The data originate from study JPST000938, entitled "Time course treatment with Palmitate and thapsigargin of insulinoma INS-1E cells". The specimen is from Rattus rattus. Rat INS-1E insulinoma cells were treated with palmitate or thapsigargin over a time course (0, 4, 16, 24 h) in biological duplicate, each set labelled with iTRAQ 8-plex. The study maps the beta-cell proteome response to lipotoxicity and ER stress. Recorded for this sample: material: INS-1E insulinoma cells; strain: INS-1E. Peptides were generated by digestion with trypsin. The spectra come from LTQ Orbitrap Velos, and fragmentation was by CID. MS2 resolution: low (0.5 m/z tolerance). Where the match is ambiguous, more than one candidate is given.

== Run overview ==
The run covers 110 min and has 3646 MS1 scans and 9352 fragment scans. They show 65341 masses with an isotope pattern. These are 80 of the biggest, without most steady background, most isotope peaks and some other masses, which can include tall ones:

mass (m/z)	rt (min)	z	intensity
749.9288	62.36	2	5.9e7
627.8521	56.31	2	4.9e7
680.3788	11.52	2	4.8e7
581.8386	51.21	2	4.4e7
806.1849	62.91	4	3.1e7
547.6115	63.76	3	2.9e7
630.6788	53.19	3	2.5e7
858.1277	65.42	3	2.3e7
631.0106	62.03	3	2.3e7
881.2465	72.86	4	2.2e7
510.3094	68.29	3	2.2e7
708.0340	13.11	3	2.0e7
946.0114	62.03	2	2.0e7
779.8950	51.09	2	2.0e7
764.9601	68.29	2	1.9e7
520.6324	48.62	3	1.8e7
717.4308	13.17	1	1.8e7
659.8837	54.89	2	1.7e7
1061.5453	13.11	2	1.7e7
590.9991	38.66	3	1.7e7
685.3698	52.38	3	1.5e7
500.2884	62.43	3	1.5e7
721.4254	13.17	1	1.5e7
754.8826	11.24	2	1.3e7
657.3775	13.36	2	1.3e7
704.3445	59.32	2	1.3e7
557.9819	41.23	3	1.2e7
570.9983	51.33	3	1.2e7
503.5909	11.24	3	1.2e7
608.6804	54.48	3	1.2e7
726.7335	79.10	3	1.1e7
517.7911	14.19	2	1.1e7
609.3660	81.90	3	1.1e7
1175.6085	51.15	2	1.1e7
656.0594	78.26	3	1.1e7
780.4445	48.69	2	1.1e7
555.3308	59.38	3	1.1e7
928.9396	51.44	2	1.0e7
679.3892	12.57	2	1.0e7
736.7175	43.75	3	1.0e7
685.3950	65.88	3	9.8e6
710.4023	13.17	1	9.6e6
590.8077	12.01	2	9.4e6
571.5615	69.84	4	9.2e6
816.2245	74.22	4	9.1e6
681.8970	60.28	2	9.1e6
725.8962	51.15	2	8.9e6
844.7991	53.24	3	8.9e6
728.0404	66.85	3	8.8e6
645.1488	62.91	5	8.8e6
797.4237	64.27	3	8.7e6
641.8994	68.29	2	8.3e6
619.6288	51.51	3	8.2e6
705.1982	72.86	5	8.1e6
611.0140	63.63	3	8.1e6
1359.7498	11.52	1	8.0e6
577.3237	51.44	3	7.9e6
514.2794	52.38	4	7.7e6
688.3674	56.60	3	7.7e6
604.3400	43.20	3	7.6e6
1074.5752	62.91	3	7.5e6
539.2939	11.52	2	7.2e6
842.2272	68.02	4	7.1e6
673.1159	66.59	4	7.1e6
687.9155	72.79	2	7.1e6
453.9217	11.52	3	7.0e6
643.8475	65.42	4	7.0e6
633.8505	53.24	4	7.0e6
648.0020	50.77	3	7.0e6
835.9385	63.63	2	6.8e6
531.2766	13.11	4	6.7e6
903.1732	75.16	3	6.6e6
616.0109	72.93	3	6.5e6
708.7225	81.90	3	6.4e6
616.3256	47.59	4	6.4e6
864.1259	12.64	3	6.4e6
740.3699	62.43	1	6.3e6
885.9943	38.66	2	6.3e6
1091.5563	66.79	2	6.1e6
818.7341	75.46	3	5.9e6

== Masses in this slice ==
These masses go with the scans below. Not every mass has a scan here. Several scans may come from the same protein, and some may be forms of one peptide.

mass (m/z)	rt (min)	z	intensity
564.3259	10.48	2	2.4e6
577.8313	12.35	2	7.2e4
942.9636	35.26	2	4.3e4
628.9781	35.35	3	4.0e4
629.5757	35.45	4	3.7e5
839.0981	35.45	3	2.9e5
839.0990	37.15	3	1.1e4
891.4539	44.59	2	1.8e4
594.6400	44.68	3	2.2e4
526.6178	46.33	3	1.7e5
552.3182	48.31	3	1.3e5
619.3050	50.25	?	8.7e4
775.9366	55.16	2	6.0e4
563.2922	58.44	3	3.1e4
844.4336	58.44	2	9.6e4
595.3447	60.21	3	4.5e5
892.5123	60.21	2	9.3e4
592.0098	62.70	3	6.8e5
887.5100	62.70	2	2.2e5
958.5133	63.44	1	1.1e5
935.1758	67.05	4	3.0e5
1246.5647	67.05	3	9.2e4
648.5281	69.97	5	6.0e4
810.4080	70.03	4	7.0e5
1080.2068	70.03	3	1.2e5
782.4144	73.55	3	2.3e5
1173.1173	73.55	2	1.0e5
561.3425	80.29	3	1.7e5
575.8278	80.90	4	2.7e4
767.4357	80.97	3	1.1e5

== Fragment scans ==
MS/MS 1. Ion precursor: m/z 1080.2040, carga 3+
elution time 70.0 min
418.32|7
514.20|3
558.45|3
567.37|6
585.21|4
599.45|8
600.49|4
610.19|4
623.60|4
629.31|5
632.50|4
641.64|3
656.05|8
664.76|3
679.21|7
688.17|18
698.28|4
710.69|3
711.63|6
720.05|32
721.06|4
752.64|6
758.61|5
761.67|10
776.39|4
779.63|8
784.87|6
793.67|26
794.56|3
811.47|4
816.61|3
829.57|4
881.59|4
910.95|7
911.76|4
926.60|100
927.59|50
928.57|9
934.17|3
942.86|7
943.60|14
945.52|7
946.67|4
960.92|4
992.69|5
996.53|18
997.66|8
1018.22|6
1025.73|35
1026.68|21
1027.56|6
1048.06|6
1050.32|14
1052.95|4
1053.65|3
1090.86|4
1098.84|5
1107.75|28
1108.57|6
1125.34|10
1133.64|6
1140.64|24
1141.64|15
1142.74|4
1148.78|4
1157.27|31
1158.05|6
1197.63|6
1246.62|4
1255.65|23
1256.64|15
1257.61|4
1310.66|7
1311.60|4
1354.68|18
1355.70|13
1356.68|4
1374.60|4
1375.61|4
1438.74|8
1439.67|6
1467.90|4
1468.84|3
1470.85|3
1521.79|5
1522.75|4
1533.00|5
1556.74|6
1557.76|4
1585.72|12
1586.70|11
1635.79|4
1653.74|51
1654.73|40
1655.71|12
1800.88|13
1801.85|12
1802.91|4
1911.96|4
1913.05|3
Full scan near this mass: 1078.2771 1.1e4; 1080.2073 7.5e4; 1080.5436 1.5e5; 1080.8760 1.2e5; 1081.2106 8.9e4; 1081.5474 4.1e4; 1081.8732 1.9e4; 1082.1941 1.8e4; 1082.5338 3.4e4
Annotated peaks:
y(8)+ 829.57
y(9)+ 926.60
y(10)+ 1025.73
y(11)+ 1140.64
y(12)+ 1255.65
y(13)+ 1354.68
y(15)+ 1556.74
y(16)+ 1653.74
y(17)+ 1800.88
b(1)+ 418.32
b(5)+ 945.52
b(7)+ 1197.63
b(8)+ 1310.66
b(8)++ 656.05
b(9)+ 1438.74
b(9)++ 720.05
b(10)+ 1585.72
b(10)++ 793.67
b(13)++ 942.86
b(14)++ 992.69
b(15)++ 1050.32
b(16)++ 1107.75
b(17)++ 1157.27
y(8)-H2O+ 811.47
y(16)-H2O+ 1635.79
y(18)-NH3+ 1911.96
y(9)+ 13C 927.59
b(5)+ 13C 946.67
y(10)+ 13C 1026.68
y(11)+ 13C 1141.64
y(12)+ 13C 1256.64
b(8)+ 13C 1311.60
y(13)+ 13C 1355.70
b(9)+ 13C 1439.67
b(10)+ 13C 1586.70
y(16)+ 13C 1654.73
y(17)+ 13C 1801.85
y(18)-NH3+ 13C 1913.05
ID: (+304.21)-IM(+15.99)NHEDHLQFPSDVDDVPASAQALIR
Confidence: high, 99%
Protein: non-specific serine/threonine protein kinase (Cdc42bpg, D3Z837, Rattus norvegicus)

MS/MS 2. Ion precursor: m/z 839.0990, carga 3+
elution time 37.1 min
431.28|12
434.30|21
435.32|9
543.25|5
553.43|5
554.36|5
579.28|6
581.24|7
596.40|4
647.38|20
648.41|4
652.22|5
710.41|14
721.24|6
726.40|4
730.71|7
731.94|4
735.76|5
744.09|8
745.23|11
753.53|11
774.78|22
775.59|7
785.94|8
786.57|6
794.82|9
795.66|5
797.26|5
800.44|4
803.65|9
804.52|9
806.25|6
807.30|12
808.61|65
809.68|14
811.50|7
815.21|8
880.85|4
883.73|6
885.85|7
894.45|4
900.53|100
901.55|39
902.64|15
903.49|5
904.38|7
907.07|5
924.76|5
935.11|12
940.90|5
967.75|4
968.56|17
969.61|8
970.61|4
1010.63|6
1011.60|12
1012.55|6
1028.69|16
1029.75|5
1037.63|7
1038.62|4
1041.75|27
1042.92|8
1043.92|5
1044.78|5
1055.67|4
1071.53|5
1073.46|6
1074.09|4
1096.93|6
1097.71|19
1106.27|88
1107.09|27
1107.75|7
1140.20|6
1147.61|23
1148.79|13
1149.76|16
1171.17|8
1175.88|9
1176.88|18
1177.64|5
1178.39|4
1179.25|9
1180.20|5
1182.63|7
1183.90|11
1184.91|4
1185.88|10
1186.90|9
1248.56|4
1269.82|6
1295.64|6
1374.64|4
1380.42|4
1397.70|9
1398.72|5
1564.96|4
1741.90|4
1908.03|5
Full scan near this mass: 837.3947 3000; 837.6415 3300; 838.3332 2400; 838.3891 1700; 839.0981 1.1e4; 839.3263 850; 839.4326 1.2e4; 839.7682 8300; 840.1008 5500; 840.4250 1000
Annotated peaks:
y(3)+ 431.28
y(5)+ 647.38
y(7)+ 803.65
y(8)+ 900.53
y(9)+ 1028.69
y(11)++ 774.78
y(15)++ 1041.75
b(1)+ 434.30
b(2)+ 581.24
b(3)+ 710.41
b(5)+ 968.56
b(6)+ 1055.67
b(8)++ 808.61
b(11)++ 935.11
b(15)++ 1171.17
b(6)-H2O+ 1037.63
a(2)+ 553.43
a(4)+ 811.50
y(5)+ 13C 648.41
y(8)+ 13C 901.55
y(9)+ 13C 1029.75
b(6)-H2O+ 13C 1038.62
ID: (+304.21)-EFEEESK(+304.21)QPGVSEQQR
Confidence: high, 99%
Protein: Metastasis-associated gene family, member 2 (Mta2, B2GV01, Rattus norvegicus)

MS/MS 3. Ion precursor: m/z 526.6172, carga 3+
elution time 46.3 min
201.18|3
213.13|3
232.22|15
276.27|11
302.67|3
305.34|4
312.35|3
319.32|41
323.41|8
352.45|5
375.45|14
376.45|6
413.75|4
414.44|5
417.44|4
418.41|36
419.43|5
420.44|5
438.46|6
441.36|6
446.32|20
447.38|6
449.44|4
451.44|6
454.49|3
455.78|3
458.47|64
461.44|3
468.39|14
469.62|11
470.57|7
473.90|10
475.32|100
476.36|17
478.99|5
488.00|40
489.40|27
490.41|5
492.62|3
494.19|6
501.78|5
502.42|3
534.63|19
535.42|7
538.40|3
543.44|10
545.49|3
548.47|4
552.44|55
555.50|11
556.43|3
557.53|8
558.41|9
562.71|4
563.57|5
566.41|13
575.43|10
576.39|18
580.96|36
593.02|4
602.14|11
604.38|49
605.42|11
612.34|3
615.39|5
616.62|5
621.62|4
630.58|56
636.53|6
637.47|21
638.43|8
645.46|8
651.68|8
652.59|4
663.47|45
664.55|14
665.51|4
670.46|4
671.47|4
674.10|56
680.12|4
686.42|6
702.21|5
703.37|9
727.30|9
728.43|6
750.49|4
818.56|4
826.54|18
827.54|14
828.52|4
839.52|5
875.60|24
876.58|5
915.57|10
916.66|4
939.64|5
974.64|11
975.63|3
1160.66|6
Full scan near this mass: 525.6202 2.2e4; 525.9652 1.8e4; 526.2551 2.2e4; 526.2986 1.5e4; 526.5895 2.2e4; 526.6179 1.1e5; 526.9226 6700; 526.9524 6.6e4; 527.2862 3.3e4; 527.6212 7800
Annotated peaks: no assignments
ID: none found

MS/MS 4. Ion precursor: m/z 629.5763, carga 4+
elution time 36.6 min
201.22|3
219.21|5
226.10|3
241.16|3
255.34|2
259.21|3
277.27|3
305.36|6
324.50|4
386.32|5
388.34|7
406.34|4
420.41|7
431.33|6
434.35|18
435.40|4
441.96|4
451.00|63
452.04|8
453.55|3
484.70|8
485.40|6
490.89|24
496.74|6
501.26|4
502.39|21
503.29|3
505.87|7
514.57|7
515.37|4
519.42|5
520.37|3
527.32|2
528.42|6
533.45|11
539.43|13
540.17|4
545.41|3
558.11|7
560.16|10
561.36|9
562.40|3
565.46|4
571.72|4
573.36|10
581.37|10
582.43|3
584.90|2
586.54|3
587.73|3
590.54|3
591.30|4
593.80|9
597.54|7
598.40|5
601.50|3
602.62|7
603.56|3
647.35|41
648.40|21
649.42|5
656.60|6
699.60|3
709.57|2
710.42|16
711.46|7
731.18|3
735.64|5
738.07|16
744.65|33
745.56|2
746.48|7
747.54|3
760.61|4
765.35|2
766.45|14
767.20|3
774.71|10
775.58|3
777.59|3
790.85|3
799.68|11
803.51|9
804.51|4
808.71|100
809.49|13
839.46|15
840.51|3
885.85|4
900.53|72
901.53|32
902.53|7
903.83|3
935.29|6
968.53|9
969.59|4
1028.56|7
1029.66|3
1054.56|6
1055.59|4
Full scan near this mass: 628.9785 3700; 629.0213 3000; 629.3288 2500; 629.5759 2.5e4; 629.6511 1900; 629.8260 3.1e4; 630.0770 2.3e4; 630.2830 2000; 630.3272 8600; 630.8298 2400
The same neutral mass as scan 2, at another charge. Shared peaks include scan 2's b(5)+, b(8)++, y(3)+, y(5)+, y(7)+, y(8)+, y(9)+ and y(11)++.
Annotated peaks:
y(3)+ 431.33
y(5)+ 647.35
y(6)+ 746.48
y(7)+ 803.51
y(8)+ 900.53
y(8)++ 451.00
y(9)+ 1028.56
y(11)++ 774.71
b(1)+ 434.35
b(2)+ 581.37
b(3)+ 710.42
b(4)+ 839.46
b(5)+ 968.53
b(7)++ 744.65
b(8)++ 808.71
b(8)-H2O++ 799.68
a(1)+ 406.34
b(1)+ 13C 435.40
b(2)+ 13C 582.43
y(5)+ 13C 648.40
b(3)+ 13C 711.46
y(6)+ 13C 747.54
y(7)+ 13C 804.51
b(4)+ 13C 840.51
y(8)+ 13C 901.53
y(9)+ 13C 1029.66
ID: (+304.21)-EFEEESK(+304.21)QPGVSEQQR
Confidence: high, 99%
Protein: Metastasis-associated gene family, member 2 (Mta2, B2GV01, Rattus norvegicus)

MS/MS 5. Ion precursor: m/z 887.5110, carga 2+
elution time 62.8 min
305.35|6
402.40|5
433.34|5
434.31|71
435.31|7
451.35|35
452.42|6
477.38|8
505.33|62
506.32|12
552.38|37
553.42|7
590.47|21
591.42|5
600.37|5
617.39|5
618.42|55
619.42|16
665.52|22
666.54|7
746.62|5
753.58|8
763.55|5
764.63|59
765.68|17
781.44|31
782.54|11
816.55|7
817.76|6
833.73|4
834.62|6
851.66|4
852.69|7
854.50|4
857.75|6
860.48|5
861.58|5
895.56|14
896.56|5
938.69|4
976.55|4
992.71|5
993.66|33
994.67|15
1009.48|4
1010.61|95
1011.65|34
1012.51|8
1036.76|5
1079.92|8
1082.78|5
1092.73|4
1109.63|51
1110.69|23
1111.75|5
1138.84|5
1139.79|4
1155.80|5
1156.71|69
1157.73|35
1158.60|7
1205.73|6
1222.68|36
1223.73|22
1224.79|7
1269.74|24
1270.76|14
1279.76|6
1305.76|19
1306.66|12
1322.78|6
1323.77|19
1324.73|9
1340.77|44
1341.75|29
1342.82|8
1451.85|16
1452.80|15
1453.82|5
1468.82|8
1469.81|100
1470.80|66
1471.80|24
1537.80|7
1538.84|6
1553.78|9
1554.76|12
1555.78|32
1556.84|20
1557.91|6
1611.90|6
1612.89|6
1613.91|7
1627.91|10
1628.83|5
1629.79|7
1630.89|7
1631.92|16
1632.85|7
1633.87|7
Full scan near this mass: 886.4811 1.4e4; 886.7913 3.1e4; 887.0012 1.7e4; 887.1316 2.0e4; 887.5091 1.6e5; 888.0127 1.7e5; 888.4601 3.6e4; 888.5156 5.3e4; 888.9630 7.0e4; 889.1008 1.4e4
Annotated peaks:
y(1)+ 451.35
y(2)+ 552.38
y(3)+ 665.52
y(4)+ 764.63
y(6)+ 993.66
y(7)+ 1156.71
y(8)+ 1269.74
y(9)+ 1340.77
b(1)+ 434.31
b(2)+ 505.33
b(3)+ 618.42
b(4)+ 781.44
b(5)+ 895.56
b(6)+ 1010.61
b(7)+ 1109.63
b(8)+ 1222.68
b(9)+ 1323.77
y(1)-H2O+ 433.34
y(4)-H2O+ 746.62
y(5)-H2O+ 861.58
y(6)-NH3+ 976.55
y(9)-H2O+ 1322.78
b(3)-H2O+ 600.37
b(4)-H2O+ 763.55
b(7)-NH3+ 1092.73
b(8)-NH3+ 1205.73
b(9)-H2O+ 1305.76
a(2)+ 477.38
a(3)+ 590.47
a(4)+ 753.58
b(1)+ 13C 435.31
y(1)+ 13C 452.42
b(2)+ 13C 506.32
y(2)+ 13C 553.42
b(3)+ 13C 619.42
y(3)+ 13C 666.54
y(4)+ 13C 765.68
b(4)+ 13C 782.54
b(5)+ 13C 896.56
y(6)+ 13C 994.67
b(6)+ 13C 1011.65
b(7)+ 13C 1110.69
y(7)+ 13C 1157.73
b(8)+ 13C 1223.73
y(8)+ 13C 1270.76
b(9)-H2O+ 13C 1306.66
b(9)+ 13C 1324.73
y(9)+ 13C 1341.75
ID: (+304.21)-EAIYNDVLTK(+304.21)
Confidence: high, 99%
Protein: Transcriptional regulator ATRX (Atrx, A0A8I6GFB1, Rattus norvegicus)

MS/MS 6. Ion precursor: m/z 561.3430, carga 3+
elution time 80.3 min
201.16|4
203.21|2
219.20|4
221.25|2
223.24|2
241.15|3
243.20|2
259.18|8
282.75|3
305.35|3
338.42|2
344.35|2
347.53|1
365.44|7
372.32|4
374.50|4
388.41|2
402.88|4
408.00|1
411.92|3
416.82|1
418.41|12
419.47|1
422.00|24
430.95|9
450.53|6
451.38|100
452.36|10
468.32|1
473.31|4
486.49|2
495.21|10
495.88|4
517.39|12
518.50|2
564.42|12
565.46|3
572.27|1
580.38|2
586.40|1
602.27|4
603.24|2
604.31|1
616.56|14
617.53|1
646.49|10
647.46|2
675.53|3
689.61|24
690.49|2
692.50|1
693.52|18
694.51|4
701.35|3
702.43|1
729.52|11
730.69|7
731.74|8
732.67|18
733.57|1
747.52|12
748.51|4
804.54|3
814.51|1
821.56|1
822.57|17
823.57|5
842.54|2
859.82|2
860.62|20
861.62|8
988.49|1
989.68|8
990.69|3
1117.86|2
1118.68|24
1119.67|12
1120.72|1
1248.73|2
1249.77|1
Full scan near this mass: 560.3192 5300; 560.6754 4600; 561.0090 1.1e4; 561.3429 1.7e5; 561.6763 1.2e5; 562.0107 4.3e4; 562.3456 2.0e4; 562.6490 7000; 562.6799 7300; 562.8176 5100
Annotated peaks:
y(1)+ 451.38
y(2)+ 564.42
y(2)++ 282.75
y(3)+ 693.52
y(4)+ 822.57
y(4)++ 411.92
b(1)+ 418.41
b(2)+ 517.39
b(3)+ 646.49
b(4)+ 747.52
b(4)++ 374.50
b(5)+ 860.62
b(5)++ 430.95
b(6)+ 989.68
b(6)++ 495.21
b(7)+ 1118.68
b(8)++ 616.56
y(3)-H2O+ 675.53
y(4)-H2O+ 804.54
y(4)-H2O++ 402.88
b(4)-H2O+ 729.52
b(4)-H2O++ 365.44
b(5)-H2O++ 422.00
b(6)-H2O++ 486.49
b(1)+ 13C 419.47
y(1)+ 13C 452.36
b(2)+ 13C 518.50
y(2)+ 13C 565.46
b(3)+ 13C 647.46
y(3)+ 13C 694.51
b(4)-H2O+ 13C 730.69
b(4)+ 13C 748.51
y(4)+ 13C 823.57
b(5)+ 13C 861.62
b(6)+ 13C 990.69
b(7)+ 13C 1119.67
ID: (+304.21)-IVETIEELK(+304.21)
Confidence: high, 99%
Protein: Zinc finger MYM-type containing 3 (Zmym3, A0A8I6A895, Rattus norvegicus)

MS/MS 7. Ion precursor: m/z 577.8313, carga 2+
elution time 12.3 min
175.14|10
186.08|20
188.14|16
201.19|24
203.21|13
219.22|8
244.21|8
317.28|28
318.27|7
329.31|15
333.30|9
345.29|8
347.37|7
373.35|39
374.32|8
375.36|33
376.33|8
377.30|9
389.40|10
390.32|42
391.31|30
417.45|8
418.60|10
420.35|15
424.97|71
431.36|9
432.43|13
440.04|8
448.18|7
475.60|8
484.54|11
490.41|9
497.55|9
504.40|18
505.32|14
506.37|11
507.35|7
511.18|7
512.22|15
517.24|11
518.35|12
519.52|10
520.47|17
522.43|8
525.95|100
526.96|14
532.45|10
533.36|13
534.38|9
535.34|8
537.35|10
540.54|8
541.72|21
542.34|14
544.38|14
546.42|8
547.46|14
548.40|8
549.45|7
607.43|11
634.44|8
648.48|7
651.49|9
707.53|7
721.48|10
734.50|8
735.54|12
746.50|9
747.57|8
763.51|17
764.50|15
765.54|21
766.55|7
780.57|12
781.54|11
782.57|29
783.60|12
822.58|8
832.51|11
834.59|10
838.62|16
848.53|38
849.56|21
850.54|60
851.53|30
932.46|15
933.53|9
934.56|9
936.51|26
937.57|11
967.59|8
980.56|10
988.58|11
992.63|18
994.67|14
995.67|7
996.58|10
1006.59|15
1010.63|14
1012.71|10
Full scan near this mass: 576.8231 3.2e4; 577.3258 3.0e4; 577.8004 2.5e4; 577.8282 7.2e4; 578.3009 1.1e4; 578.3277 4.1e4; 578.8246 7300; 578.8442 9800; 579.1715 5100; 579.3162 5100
Annotated peaks: no assignments
ID: none found

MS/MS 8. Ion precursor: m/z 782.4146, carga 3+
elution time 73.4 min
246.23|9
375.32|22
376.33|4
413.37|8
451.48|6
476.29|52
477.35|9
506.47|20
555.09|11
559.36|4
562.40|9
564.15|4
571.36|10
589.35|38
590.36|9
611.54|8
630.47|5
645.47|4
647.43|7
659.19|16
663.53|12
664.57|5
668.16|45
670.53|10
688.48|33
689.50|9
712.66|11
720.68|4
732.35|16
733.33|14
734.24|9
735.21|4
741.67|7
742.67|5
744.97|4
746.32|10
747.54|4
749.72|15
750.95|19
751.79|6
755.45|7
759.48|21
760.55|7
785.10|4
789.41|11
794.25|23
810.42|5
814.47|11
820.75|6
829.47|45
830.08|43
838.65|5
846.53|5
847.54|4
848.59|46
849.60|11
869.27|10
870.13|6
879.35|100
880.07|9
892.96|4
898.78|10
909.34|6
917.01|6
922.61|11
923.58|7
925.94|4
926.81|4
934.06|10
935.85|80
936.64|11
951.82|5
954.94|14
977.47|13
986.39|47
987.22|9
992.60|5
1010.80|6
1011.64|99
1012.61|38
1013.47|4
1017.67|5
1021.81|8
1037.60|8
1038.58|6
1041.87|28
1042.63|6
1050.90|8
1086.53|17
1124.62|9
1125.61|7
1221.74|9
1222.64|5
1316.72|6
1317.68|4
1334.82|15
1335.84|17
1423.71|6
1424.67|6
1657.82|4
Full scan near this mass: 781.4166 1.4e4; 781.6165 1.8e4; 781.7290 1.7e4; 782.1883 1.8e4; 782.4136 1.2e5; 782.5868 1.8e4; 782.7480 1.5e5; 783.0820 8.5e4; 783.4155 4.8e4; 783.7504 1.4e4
Annotated peaks:
y(2)+ 246.23
y(3)+ 375.32
y(4)+ 476.29
y(5)+ 589.35
y(6)+ 688.48
y(7)+ 759.48
y(8)+ 922.61
y(9)+ 1037.60
y(10)+ 1124.62
y(12)+ 1334.82
y(12)++ 668.16
y(13)++ 749.72
b(3)+ 562.40
b(4)+ 663.53
b(6)+ 848.59
b(7)+ 1011.64
b(7)++ 506.47
b(9)+ 1221.74
b(9)++ 611.54
b(11)+ 1423.71
b(11)++ 712.66
b(12)++ 794.25
b(13)+ 1657.82
b(13)++ 829.47
b(14)++ 879.35
b(15)++ 935.85
b(16)++ 986.39
b(17)++ 1050.90
b(18)++ 1086.53
y(5)-H2O+ 571.36
y(6)-H2O+ 670.53
y(12)-H2O+ 1316.72
b(4)-H2O+ 645.47
b(12)-H2O++ 785.10
b(17)-H2O++ 1041.87
y(18)++ or b(16)-H2O++ 977.47
y(3)+ 13C 376.33
y(4)+ 13C 477.35
y(5)+ 13C 590.36
b(4)+ 13C 664.57
y(6)+ 13C 689.50
y(7)+ 13C 760.55
b(6)+ 13C 849.60
y(8)+ 13C 923.58
b(7)+ 13C 1012.61
y(9)+ 13C 1038.58
y(10)+ 13C 1125.61
b(9)+ 13C 1222.64
y(12)-H2O+ 13C 1317.68
b(11)+ 13C 1424.67
ID: (+304.21)-SGLTGQYPLSDYAVLTEAR
Confidence: high, 99%
Protein: Alpha-mannosidase (Man2a2, A0A0G2JWG1, Rattus norvegicus)

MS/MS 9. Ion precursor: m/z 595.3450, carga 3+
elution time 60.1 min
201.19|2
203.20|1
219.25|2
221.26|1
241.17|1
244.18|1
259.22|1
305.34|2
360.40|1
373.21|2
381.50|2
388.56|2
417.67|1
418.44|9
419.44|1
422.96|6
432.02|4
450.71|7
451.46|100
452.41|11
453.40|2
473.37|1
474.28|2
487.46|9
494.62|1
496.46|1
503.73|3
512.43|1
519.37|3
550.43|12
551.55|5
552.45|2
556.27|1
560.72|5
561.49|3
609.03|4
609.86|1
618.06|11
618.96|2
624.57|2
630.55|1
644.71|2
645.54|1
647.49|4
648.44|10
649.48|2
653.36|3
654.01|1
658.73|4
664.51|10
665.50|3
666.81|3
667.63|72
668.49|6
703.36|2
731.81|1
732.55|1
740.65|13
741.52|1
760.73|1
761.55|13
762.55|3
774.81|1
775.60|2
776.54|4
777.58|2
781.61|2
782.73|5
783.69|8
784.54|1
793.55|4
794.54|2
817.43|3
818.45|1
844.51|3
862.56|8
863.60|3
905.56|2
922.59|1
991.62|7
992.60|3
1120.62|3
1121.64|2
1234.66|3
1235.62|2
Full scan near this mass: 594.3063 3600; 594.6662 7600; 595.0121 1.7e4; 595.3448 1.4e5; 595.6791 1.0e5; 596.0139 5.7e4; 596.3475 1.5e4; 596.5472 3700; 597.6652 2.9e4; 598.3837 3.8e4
Annotated peaks:
y(1)+ 451.46
y(2)+ 550.43
y(3)+ 664.51
y(4)+ 793.55
y(5)+ 922.59
b(1)+ 418.44
b(2)+ 519.37
b(3)+ 648.44
b(4)+ 761.55
b(5)+ 862.56
b(5)++ 432.02
b(6)+ 991.62
b(7)+ 1120.62
b(8)+ 1234.66
b(8)++ 618.06
b(9)++ 667.63
y(3)-NH3+ 647.49
y(4)-H2O+ 775.60
y(4)-NH3+ 776.54
y(5)-NH3+ 905.56
b(5)-H2O++ 422.96
b(6)-H2O++ 487.46
b(8)-H2O++ 609.03
b(1)+ 13C 419.44
y(1)+ 13C 452.41
y(2)+ 13C 551.55
b(3)+ 13C 649.48
y(3)+ 13C 665.50
b(4)+ 13C 762.55
y(4)-NH3+ 13C 777.58
y(4)+ 13C 794.54
b(5)+ 13C 863.60
b(6)+ 13C 992.60
b(7)+ 13C 1121.64
b(8)+ 13C 1235.62
ID: (+304.21)-ITELTEENVK(+304.21)
Confidence: high, 99%
Protein: DNA-directed RNA polymerase II subunit RPB3 (Polr2c, A0A8I6G683, Rattus norvegicus)

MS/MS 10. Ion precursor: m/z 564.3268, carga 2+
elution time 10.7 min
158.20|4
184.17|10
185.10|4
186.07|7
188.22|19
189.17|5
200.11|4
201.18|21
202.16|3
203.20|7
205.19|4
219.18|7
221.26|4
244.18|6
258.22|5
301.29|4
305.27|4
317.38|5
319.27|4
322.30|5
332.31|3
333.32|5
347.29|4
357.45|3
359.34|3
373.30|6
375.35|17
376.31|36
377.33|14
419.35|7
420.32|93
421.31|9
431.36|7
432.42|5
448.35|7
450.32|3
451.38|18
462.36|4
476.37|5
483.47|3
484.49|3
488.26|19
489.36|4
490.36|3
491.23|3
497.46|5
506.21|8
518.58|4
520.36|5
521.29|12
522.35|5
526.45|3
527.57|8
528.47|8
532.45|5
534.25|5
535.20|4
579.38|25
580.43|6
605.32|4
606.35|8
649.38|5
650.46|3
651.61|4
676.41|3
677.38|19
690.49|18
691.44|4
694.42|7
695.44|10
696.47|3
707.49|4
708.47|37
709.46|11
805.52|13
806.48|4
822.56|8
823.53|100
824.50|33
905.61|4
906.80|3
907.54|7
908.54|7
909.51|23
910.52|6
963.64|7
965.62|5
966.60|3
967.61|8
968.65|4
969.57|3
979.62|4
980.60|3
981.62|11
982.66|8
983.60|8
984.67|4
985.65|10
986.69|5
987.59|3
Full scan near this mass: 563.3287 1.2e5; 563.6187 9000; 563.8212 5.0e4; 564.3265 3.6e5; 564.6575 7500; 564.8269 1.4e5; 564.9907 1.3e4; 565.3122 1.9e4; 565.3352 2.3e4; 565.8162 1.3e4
Annotated peaks: no assignments
ID: no reliable match

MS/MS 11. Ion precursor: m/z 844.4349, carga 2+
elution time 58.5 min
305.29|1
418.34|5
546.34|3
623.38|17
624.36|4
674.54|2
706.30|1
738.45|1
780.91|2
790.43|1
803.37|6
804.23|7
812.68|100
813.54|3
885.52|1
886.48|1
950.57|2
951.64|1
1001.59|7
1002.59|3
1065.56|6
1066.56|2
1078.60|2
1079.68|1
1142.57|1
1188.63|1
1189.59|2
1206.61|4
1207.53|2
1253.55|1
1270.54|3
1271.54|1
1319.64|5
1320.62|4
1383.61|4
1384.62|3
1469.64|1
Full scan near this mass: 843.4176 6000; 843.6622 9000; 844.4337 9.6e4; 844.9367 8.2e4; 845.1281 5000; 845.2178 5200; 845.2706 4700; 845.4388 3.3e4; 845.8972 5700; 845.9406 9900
Annotated peaks:
y(5)+ 623.38
y(10)+ 1270.54
b(1)+ 418.34
b(2)+ 546.34
b(4)+ 803.37
b(5)+ 950.57
b(6)+ 1065.56
y(5)+ 13C 624.36
b(6)+ 13C 1066.56
y(10)+ 13C 1271.54
ID: (+304.21)-LQQEM(+15.99)DSLTFR
Confidence: high, 99%
Protein: Protein phosphatase 1 regulatory subunit 21 (Ppp1r21, F1LYZ8, Rattus norvegicus)

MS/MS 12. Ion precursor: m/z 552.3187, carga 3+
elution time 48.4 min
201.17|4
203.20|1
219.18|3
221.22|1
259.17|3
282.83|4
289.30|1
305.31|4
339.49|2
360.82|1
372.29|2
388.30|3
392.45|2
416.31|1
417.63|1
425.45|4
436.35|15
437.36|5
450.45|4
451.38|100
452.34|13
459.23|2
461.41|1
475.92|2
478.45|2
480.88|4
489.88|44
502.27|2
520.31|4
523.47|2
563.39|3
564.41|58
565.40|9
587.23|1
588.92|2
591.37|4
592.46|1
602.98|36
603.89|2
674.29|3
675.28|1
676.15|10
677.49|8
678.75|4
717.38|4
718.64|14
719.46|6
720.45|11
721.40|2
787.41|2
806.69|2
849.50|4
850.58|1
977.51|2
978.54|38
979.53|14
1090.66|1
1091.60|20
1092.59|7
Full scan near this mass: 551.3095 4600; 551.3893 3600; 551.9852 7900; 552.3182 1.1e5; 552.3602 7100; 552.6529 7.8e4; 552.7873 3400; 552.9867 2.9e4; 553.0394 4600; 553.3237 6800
Annotated peaks:
y(1)+ 451.38
y(2)+ 564.41
y(2)++ 282.83
y(3)+ 677.49
b(2)+ 520.31
b(3)+ 591.37
b(4)+ 720.45
b(5)+ 849.50
b(5)++ 425.45
b(6)+ 978.54
b(6)++ 489.88
b(7)+ 1091.60
b(8)++ 602.98
b(6)-H2O++ 480.88
a(3)+ 563.39
y(1)+ 13C 452.34
y(2)+ 13C 565.40
b(3)+ 13C 592.46
b(4)+ 13C 721.40
b(5)+ 13C 850.58
b(6)+ 13C 979.53
b(7)+ 13C 1092.59
ID: (+304.21)-SQAEEELIK(+304.21)
Confidence: high, 99%
Protein: Leucine rich repeat containing 45 (Lrrc45, A0A0G2K878, Rattus norvegicus)

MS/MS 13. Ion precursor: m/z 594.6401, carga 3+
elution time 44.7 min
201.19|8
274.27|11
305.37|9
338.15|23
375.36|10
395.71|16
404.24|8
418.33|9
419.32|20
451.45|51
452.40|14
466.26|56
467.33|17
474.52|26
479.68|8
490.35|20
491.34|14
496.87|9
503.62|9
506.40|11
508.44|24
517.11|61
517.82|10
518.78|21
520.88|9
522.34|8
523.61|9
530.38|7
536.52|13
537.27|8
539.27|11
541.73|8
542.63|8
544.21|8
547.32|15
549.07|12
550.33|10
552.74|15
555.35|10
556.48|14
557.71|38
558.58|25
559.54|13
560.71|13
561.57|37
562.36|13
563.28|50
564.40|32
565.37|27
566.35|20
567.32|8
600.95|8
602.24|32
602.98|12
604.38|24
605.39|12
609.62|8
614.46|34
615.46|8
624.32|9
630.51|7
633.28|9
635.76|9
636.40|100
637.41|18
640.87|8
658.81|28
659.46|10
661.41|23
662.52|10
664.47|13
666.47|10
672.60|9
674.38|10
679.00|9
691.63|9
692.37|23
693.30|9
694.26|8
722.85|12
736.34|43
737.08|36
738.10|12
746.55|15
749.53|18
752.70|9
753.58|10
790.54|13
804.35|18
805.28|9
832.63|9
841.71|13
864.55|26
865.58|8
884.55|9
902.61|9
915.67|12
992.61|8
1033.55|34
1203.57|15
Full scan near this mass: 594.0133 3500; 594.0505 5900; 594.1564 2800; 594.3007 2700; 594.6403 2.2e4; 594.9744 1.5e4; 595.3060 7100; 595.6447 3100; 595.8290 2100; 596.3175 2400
Annotated peaks:
y(2)+ 338.15
y(3)+ 466.26
y(5)+ 636.40
y(6)+ 749.53
y(6)++ 375.36
y(7)+ 864.55
y(8)+ 992.61
y(8)++ 496.87
y(9)++ 561.57
b(1)+ 419.32
b(2)+ 490.35
b(3)+ 547.32
b(4)+ 661.41
b(5)+ 790.54
b(7)+ 1033.55
b(7)++ 517.11
b(9)+ 1203.57
b(9)++ 602.24
b(10)++ 658.81
b(11)++ 722.85
b(3)-NH3+ 530.38
y(3)+ 13C 467.33
y(5)+ 13C 637.41
b(4)+ 13C 662.52
y(7)+ 13C 865.58
ID: (+304.21)-NAGNEQDLGIQYR
Confidence: high, 99%
Protein: Catenin alpha-1 (Ctnna1, Q5U302, Rattus norvegicus)

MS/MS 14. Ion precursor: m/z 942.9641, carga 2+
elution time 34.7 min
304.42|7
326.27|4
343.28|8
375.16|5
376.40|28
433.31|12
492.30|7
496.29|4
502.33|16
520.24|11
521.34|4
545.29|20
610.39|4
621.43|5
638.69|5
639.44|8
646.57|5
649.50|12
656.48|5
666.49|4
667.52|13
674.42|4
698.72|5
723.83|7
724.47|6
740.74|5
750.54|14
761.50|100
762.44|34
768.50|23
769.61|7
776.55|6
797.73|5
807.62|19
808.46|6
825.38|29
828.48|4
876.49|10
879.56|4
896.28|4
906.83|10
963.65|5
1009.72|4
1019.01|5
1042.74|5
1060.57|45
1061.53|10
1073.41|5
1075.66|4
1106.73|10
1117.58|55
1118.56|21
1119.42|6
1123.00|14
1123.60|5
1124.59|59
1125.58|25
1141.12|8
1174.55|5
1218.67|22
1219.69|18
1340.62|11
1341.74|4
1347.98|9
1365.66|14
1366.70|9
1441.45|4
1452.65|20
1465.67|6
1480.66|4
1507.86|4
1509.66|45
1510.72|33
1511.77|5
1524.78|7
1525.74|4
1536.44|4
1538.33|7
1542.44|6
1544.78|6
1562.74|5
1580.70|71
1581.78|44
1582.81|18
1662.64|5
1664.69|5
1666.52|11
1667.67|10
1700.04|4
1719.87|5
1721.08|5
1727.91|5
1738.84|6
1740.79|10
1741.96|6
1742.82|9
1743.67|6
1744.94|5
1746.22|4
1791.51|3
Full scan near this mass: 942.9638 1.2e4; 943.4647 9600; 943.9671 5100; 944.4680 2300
Annotated peaks:
y(3)+ 343.28
y(5)+ 545.29
y(6)+ 674.42
y(7)+ 761.50
y(8)+ 876.49
y(9)+ 963.65
y(10)+ 1060.57
y(11)+ 1117.58
y(12)+ 1218.67
y(13)+ 1365.66
y(14)+ 1452.65
y(15)+ 1509.66
b(1)+ 376.40
b(2)+ 433.31
b(3)+ 520.24
b(4)+ 667.52
b(5)+ 768.50
b(6)+ 825.38
b(8)+ 1009.72
b(9)+ 1124.59
b(11)+ 1340.62
y(3)-NH3+ 326.27
y(6)-H2O+ 656.48
b(3)-H2O+ 502.33
b(4)-H2O+ 649.50
b(5)-H2O+ 750.54
b(6)-H2O+ 807.62
b(9)-H2O+ 1106.73
b(13)-H2O+ 1524.78
a(3)+ 492.30
a(4)+ 639.44
b(3)+ 13C 521.34
y(7)+ 13C 762.44
b(5)+ 13C 769.61
b(6)-H2O+ 13C 808.46
y(10)+ 13C 1061.53
y(11)+ 13C 1118.56
b(9)+ 13C 1125.58
y(12)+ 13C 1219.69
b(11)+ 13C 1341.74
y(13)+ 13C 1366.70
y(15)+ 13C 1510.72
b(13)-H2O+ 13C 1525.74
ID: (+304.21)-AGSFTGPSDSETTPAR
Confidence: high, 99%
Protein: Centrosomal protein 170B (Cep170b, D4A1G8, Rattus norvegicus)

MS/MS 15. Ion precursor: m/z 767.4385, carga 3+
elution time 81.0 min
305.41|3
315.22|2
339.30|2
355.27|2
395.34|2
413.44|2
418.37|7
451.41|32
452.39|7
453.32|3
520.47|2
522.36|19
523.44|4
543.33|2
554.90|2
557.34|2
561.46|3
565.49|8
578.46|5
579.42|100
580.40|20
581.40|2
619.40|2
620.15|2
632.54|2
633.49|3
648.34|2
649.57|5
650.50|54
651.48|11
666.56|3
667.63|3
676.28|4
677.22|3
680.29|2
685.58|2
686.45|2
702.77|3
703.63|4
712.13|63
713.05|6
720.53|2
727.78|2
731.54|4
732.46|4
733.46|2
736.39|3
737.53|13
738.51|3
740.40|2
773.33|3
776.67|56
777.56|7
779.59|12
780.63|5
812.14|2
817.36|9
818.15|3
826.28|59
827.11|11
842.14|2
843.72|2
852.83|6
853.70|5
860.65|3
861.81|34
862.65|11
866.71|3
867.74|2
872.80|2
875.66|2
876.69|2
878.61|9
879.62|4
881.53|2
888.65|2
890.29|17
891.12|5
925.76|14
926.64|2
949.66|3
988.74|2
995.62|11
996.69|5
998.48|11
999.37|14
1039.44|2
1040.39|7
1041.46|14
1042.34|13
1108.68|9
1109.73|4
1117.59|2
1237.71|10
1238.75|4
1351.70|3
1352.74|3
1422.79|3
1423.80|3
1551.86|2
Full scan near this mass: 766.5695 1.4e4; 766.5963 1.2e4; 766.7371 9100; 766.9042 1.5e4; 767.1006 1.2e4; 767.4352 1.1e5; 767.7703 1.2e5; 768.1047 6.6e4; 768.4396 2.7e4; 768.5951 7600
Annotated peaks:
y(1)+ 451.41
y(2)+ 522.36
y(3)+ 579.42
y(4)+ 650.50
y(6)+ 878.61
y(7)+ 949.66
b(1)+ 418.37
b(2)+ 565.49
b(3)+ 666.56
b(4)+ 779.59
b(5)+ 866.71
b(6)+ 995.62
b(7)+ 1108.68
b(8)+ 1237.71
b(8)++ 619.40
b(9)+ 1351.70
b(10)+ 1422.79
b(10)++ 712.13
b(11)+ 1551.86
b(11)++ 776.67
b(12)++ 826.28
b(13)++ 861.81
b(14)++ 890.29
b(15)++ 925.76
y(3)-H2O+ 561.46
y(5)-H2O+ 731.54
y(6)-H2O+ 860.65
y(1)+ 13C 452.39
y(2)+ 13C 523.44
y(3)+ 13C 580.40
y(4)+ 13C 651.48
b(4)+ 13C 780.63
b(5)+ 13C 867.74
y(6)+ 13C 879.62
b(6)+ 13C 996.69
b(7)+ 13C 1109.73
b(8)+ 13C 1238.75
b(10)+ 13C 1423.80
ID: (+304.21)-LFTLSELENAEVAGAK(+304.21)
Confidence: high, 99%
Protein: non-specific serine/threonine protein kinase (Cdc42bpg, D3Z837, Rattus norvegicus)

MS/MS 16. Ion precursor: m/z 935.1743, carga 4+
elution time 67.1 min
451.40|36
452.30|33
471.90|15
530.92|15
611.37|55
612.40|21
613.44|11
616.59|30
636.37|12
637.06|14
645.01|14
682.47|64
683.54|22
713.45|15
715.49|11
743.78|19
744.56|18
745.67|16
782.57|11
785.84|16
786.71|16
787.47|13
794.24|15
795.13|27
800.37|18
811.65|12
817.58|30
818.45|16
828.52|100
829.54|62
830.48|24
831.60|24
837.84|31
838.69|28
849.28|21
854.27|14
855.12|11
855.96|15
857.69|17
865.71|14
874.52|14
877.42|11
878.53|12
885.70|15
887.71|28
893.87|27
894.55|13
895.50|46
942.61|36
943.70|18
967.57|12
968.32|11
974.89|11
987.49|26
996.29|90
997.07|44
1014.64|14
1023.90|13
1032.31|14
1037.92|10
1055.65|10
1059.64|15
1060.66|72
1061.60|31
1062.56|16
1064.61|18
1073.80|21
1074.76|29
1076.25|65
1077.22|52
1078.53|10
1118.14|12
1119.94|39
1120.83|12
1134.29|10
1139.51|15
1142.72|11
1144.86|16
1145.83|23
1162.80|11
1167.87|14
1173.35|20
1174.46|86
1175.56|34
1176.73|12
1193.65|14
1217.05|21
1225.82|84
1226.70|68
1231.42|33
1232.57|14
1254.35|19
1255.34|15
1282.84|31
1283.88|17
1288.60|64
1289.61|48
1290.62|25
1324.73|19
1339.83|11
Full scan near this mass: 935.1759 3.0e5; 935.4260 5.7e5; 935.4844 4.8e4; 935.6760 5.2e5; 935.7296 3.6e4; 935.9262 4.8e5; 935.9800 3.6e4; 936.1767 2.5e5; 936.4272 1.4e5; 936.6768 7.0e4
Annotated peaks:
y(1)+ 451.40
y(2)+ 611.37
y(3)+ 682.47
y(5)+ 942.61
y(6)+ 1055.65
y(7)+ 1142.72
y(14)++ 887.71
y(15)++ 967.57
y(16)++ 996.29
y(17)++ 1076.25
y(18)++ 1119.94
y(20)++ 1225.82
y(21)++ 1254.35
y(22)++ 1282.84
y(23)++ 1339.83
b(3)+ 713.45
b(4)+ 800.37
b(6)+ 1060.66
b(9)+ 1288.60
b(5)-H2O+ 895.50
y(2)+ 13C 612.40
y(3)+ 13C 683.54
y(5)+ 13C 943.70
b(6)+ 13C 1061.60
b(9)+ 13C 1289.61
ID: (+304.21)-M(+15.99)TC(+57.02)SLFNGGPDSC(+57.02)GC(+57.02)VTSGGTESILM(+15.99)AC(+57.02)K(+304.21)
Confidence: high, 99%
Protein: Sphingosine-1-phosphate lyase 1 (Sgpl1, Q8CHN6, Rattus norvegicus)

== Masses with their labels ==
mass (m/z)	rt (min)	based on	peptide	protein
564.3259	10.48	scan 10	not assigned	-
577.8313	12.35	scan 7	not assigned	-
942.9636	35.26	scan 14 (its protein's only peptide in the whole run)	(+304.21)-AGSFTGPSDSETTPAR	Cep170b (rests on one peptide)
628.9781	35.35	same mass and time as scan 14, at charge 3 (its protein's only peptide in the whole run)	(+304.21)-AGSFTGPSDSETTPAR	Cep170b (rests on one peptide)
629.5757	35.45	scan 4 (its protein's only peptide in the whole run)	(+304.21)-EFEEESK(+304.21)QPGVSEQQR	Mta2 (rests on one peptide)
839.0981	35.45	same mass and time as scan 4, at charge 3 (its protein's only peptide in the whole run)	(+304.21)-EFEEESK(+304.21)QPGVSEQQR	Mta2 (rests on one peptide)
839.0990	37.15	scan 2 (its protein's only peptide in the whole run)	(+304.21)-EFEEESK(+304.21)QPGVSEQQR	Mta2 (rests on one peptide)
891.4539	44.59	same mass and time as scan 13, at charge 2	(+304.21)-NAGNEQDLGIQYR	Ctnna1
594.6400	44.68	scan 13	(+304.21)-NAGNEQDLGIQYR	Ctnna1
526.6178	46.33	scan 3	not assigned	-
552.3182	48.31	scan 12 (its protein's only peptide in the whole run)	(+304.21)-SQAEEELIK(+304.21)	Lrrc45 (rests on one peptide)
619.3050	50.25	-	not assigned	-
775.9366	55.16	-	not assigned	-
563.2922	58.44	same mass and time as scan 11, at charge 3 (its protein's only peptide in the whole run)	(+304.21)-LQQEM(+15.99)DSLTFR	Ppp1r21 (rests on one peptide)
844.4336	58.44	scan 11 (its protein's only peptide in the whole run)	(+304.21)-LQQEM(+15.99)DSLTFR	Ppp1r21 (rests on one peptide)
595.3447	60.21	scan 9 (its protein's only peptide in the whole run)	(+304.21)-ITELTEENVK(+304.21)	Polr2c (rests on one peptide)
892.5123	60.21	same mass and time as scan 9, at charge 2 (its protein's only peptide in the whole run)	(+304.21)-ITELTEENVK(+304.21)	Polr2c (rests on one peptide)
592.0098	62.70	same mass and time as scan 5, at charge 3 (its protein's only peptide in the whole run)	(+304.21)-EAIYNDVLTK(+304.21)	Atrx (rests on one peptide)
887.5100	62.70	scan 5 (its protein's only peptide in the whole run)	(+304.21)-EAIYNDVLTK(+304.21)	Atrx (rests on one peptide)
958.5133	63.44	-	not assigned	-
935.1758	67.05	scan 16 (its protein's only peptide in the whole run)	(+304.21)-M(+15.99)TC(+57.02)SLFNGGPDSC(+57.02)GC(+57.02)VTSGGTESILM(+15.99)AC(+57.02)K(+304.21)	Sgpl1 (rests on one peptide)
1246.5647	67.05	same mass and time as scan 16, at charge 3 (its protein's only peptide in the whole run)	(+304.21)-M(+15.99)TC(+57.02)SLFNGGPDSC(+57.02)GC(+57.02)VTSGGTESILM(+15.99)AC(+57.02)K(+304.21)	Sgpl1 (rests on one peptide)
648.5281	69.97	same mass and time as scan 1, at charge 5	(+304.21)-IM(+15.99)NHEDHLQFPSDVDDVPASAQALIR	Cdc42bpg
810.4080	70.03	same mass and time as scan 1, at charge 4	(+304.21)-IM(+15.99)NHEDHLQFPSDVDDVPASAQALIR	Cdc42bpg
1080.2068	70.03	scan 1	(+304.21)-IM(+15.99)NHEDHLQFPSDVDDVPASAQALIR	Cdc42bpg
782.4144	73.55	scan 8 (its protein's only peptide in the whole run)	(+304.21)-SGLTGQYPLSDYAVLTEAR	Man2a2 (rests on one peptide)
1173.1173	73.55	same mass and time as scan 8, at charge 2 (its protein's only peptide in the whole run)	(+304.21)-SGLTGQYPLSDYAVLTEAR	Man2a2 (rests on one peptide)
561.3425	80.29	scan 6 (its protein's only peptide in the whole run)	(+304.21)-IVETIEELK(+304.21)	Zmym3 (rests on one peptide)
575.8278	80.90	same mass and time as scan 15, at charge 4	(+304.21)-LFTLSELENAEVAGAK(+304.21)	Cdc42bpg
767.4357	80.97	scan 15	(+304.21)-LFTLSELENAEVAGAK(+304.21)	Cdc42bpg

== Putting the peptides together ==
- Scans 1 and 15: 2 peptides of non-specific serine/threonine protein kinase (Cdc42bpg, D3Z837, Rattus norvegicus). These scans cover residues 288-313 and 1163-1178 of its 1557 residues.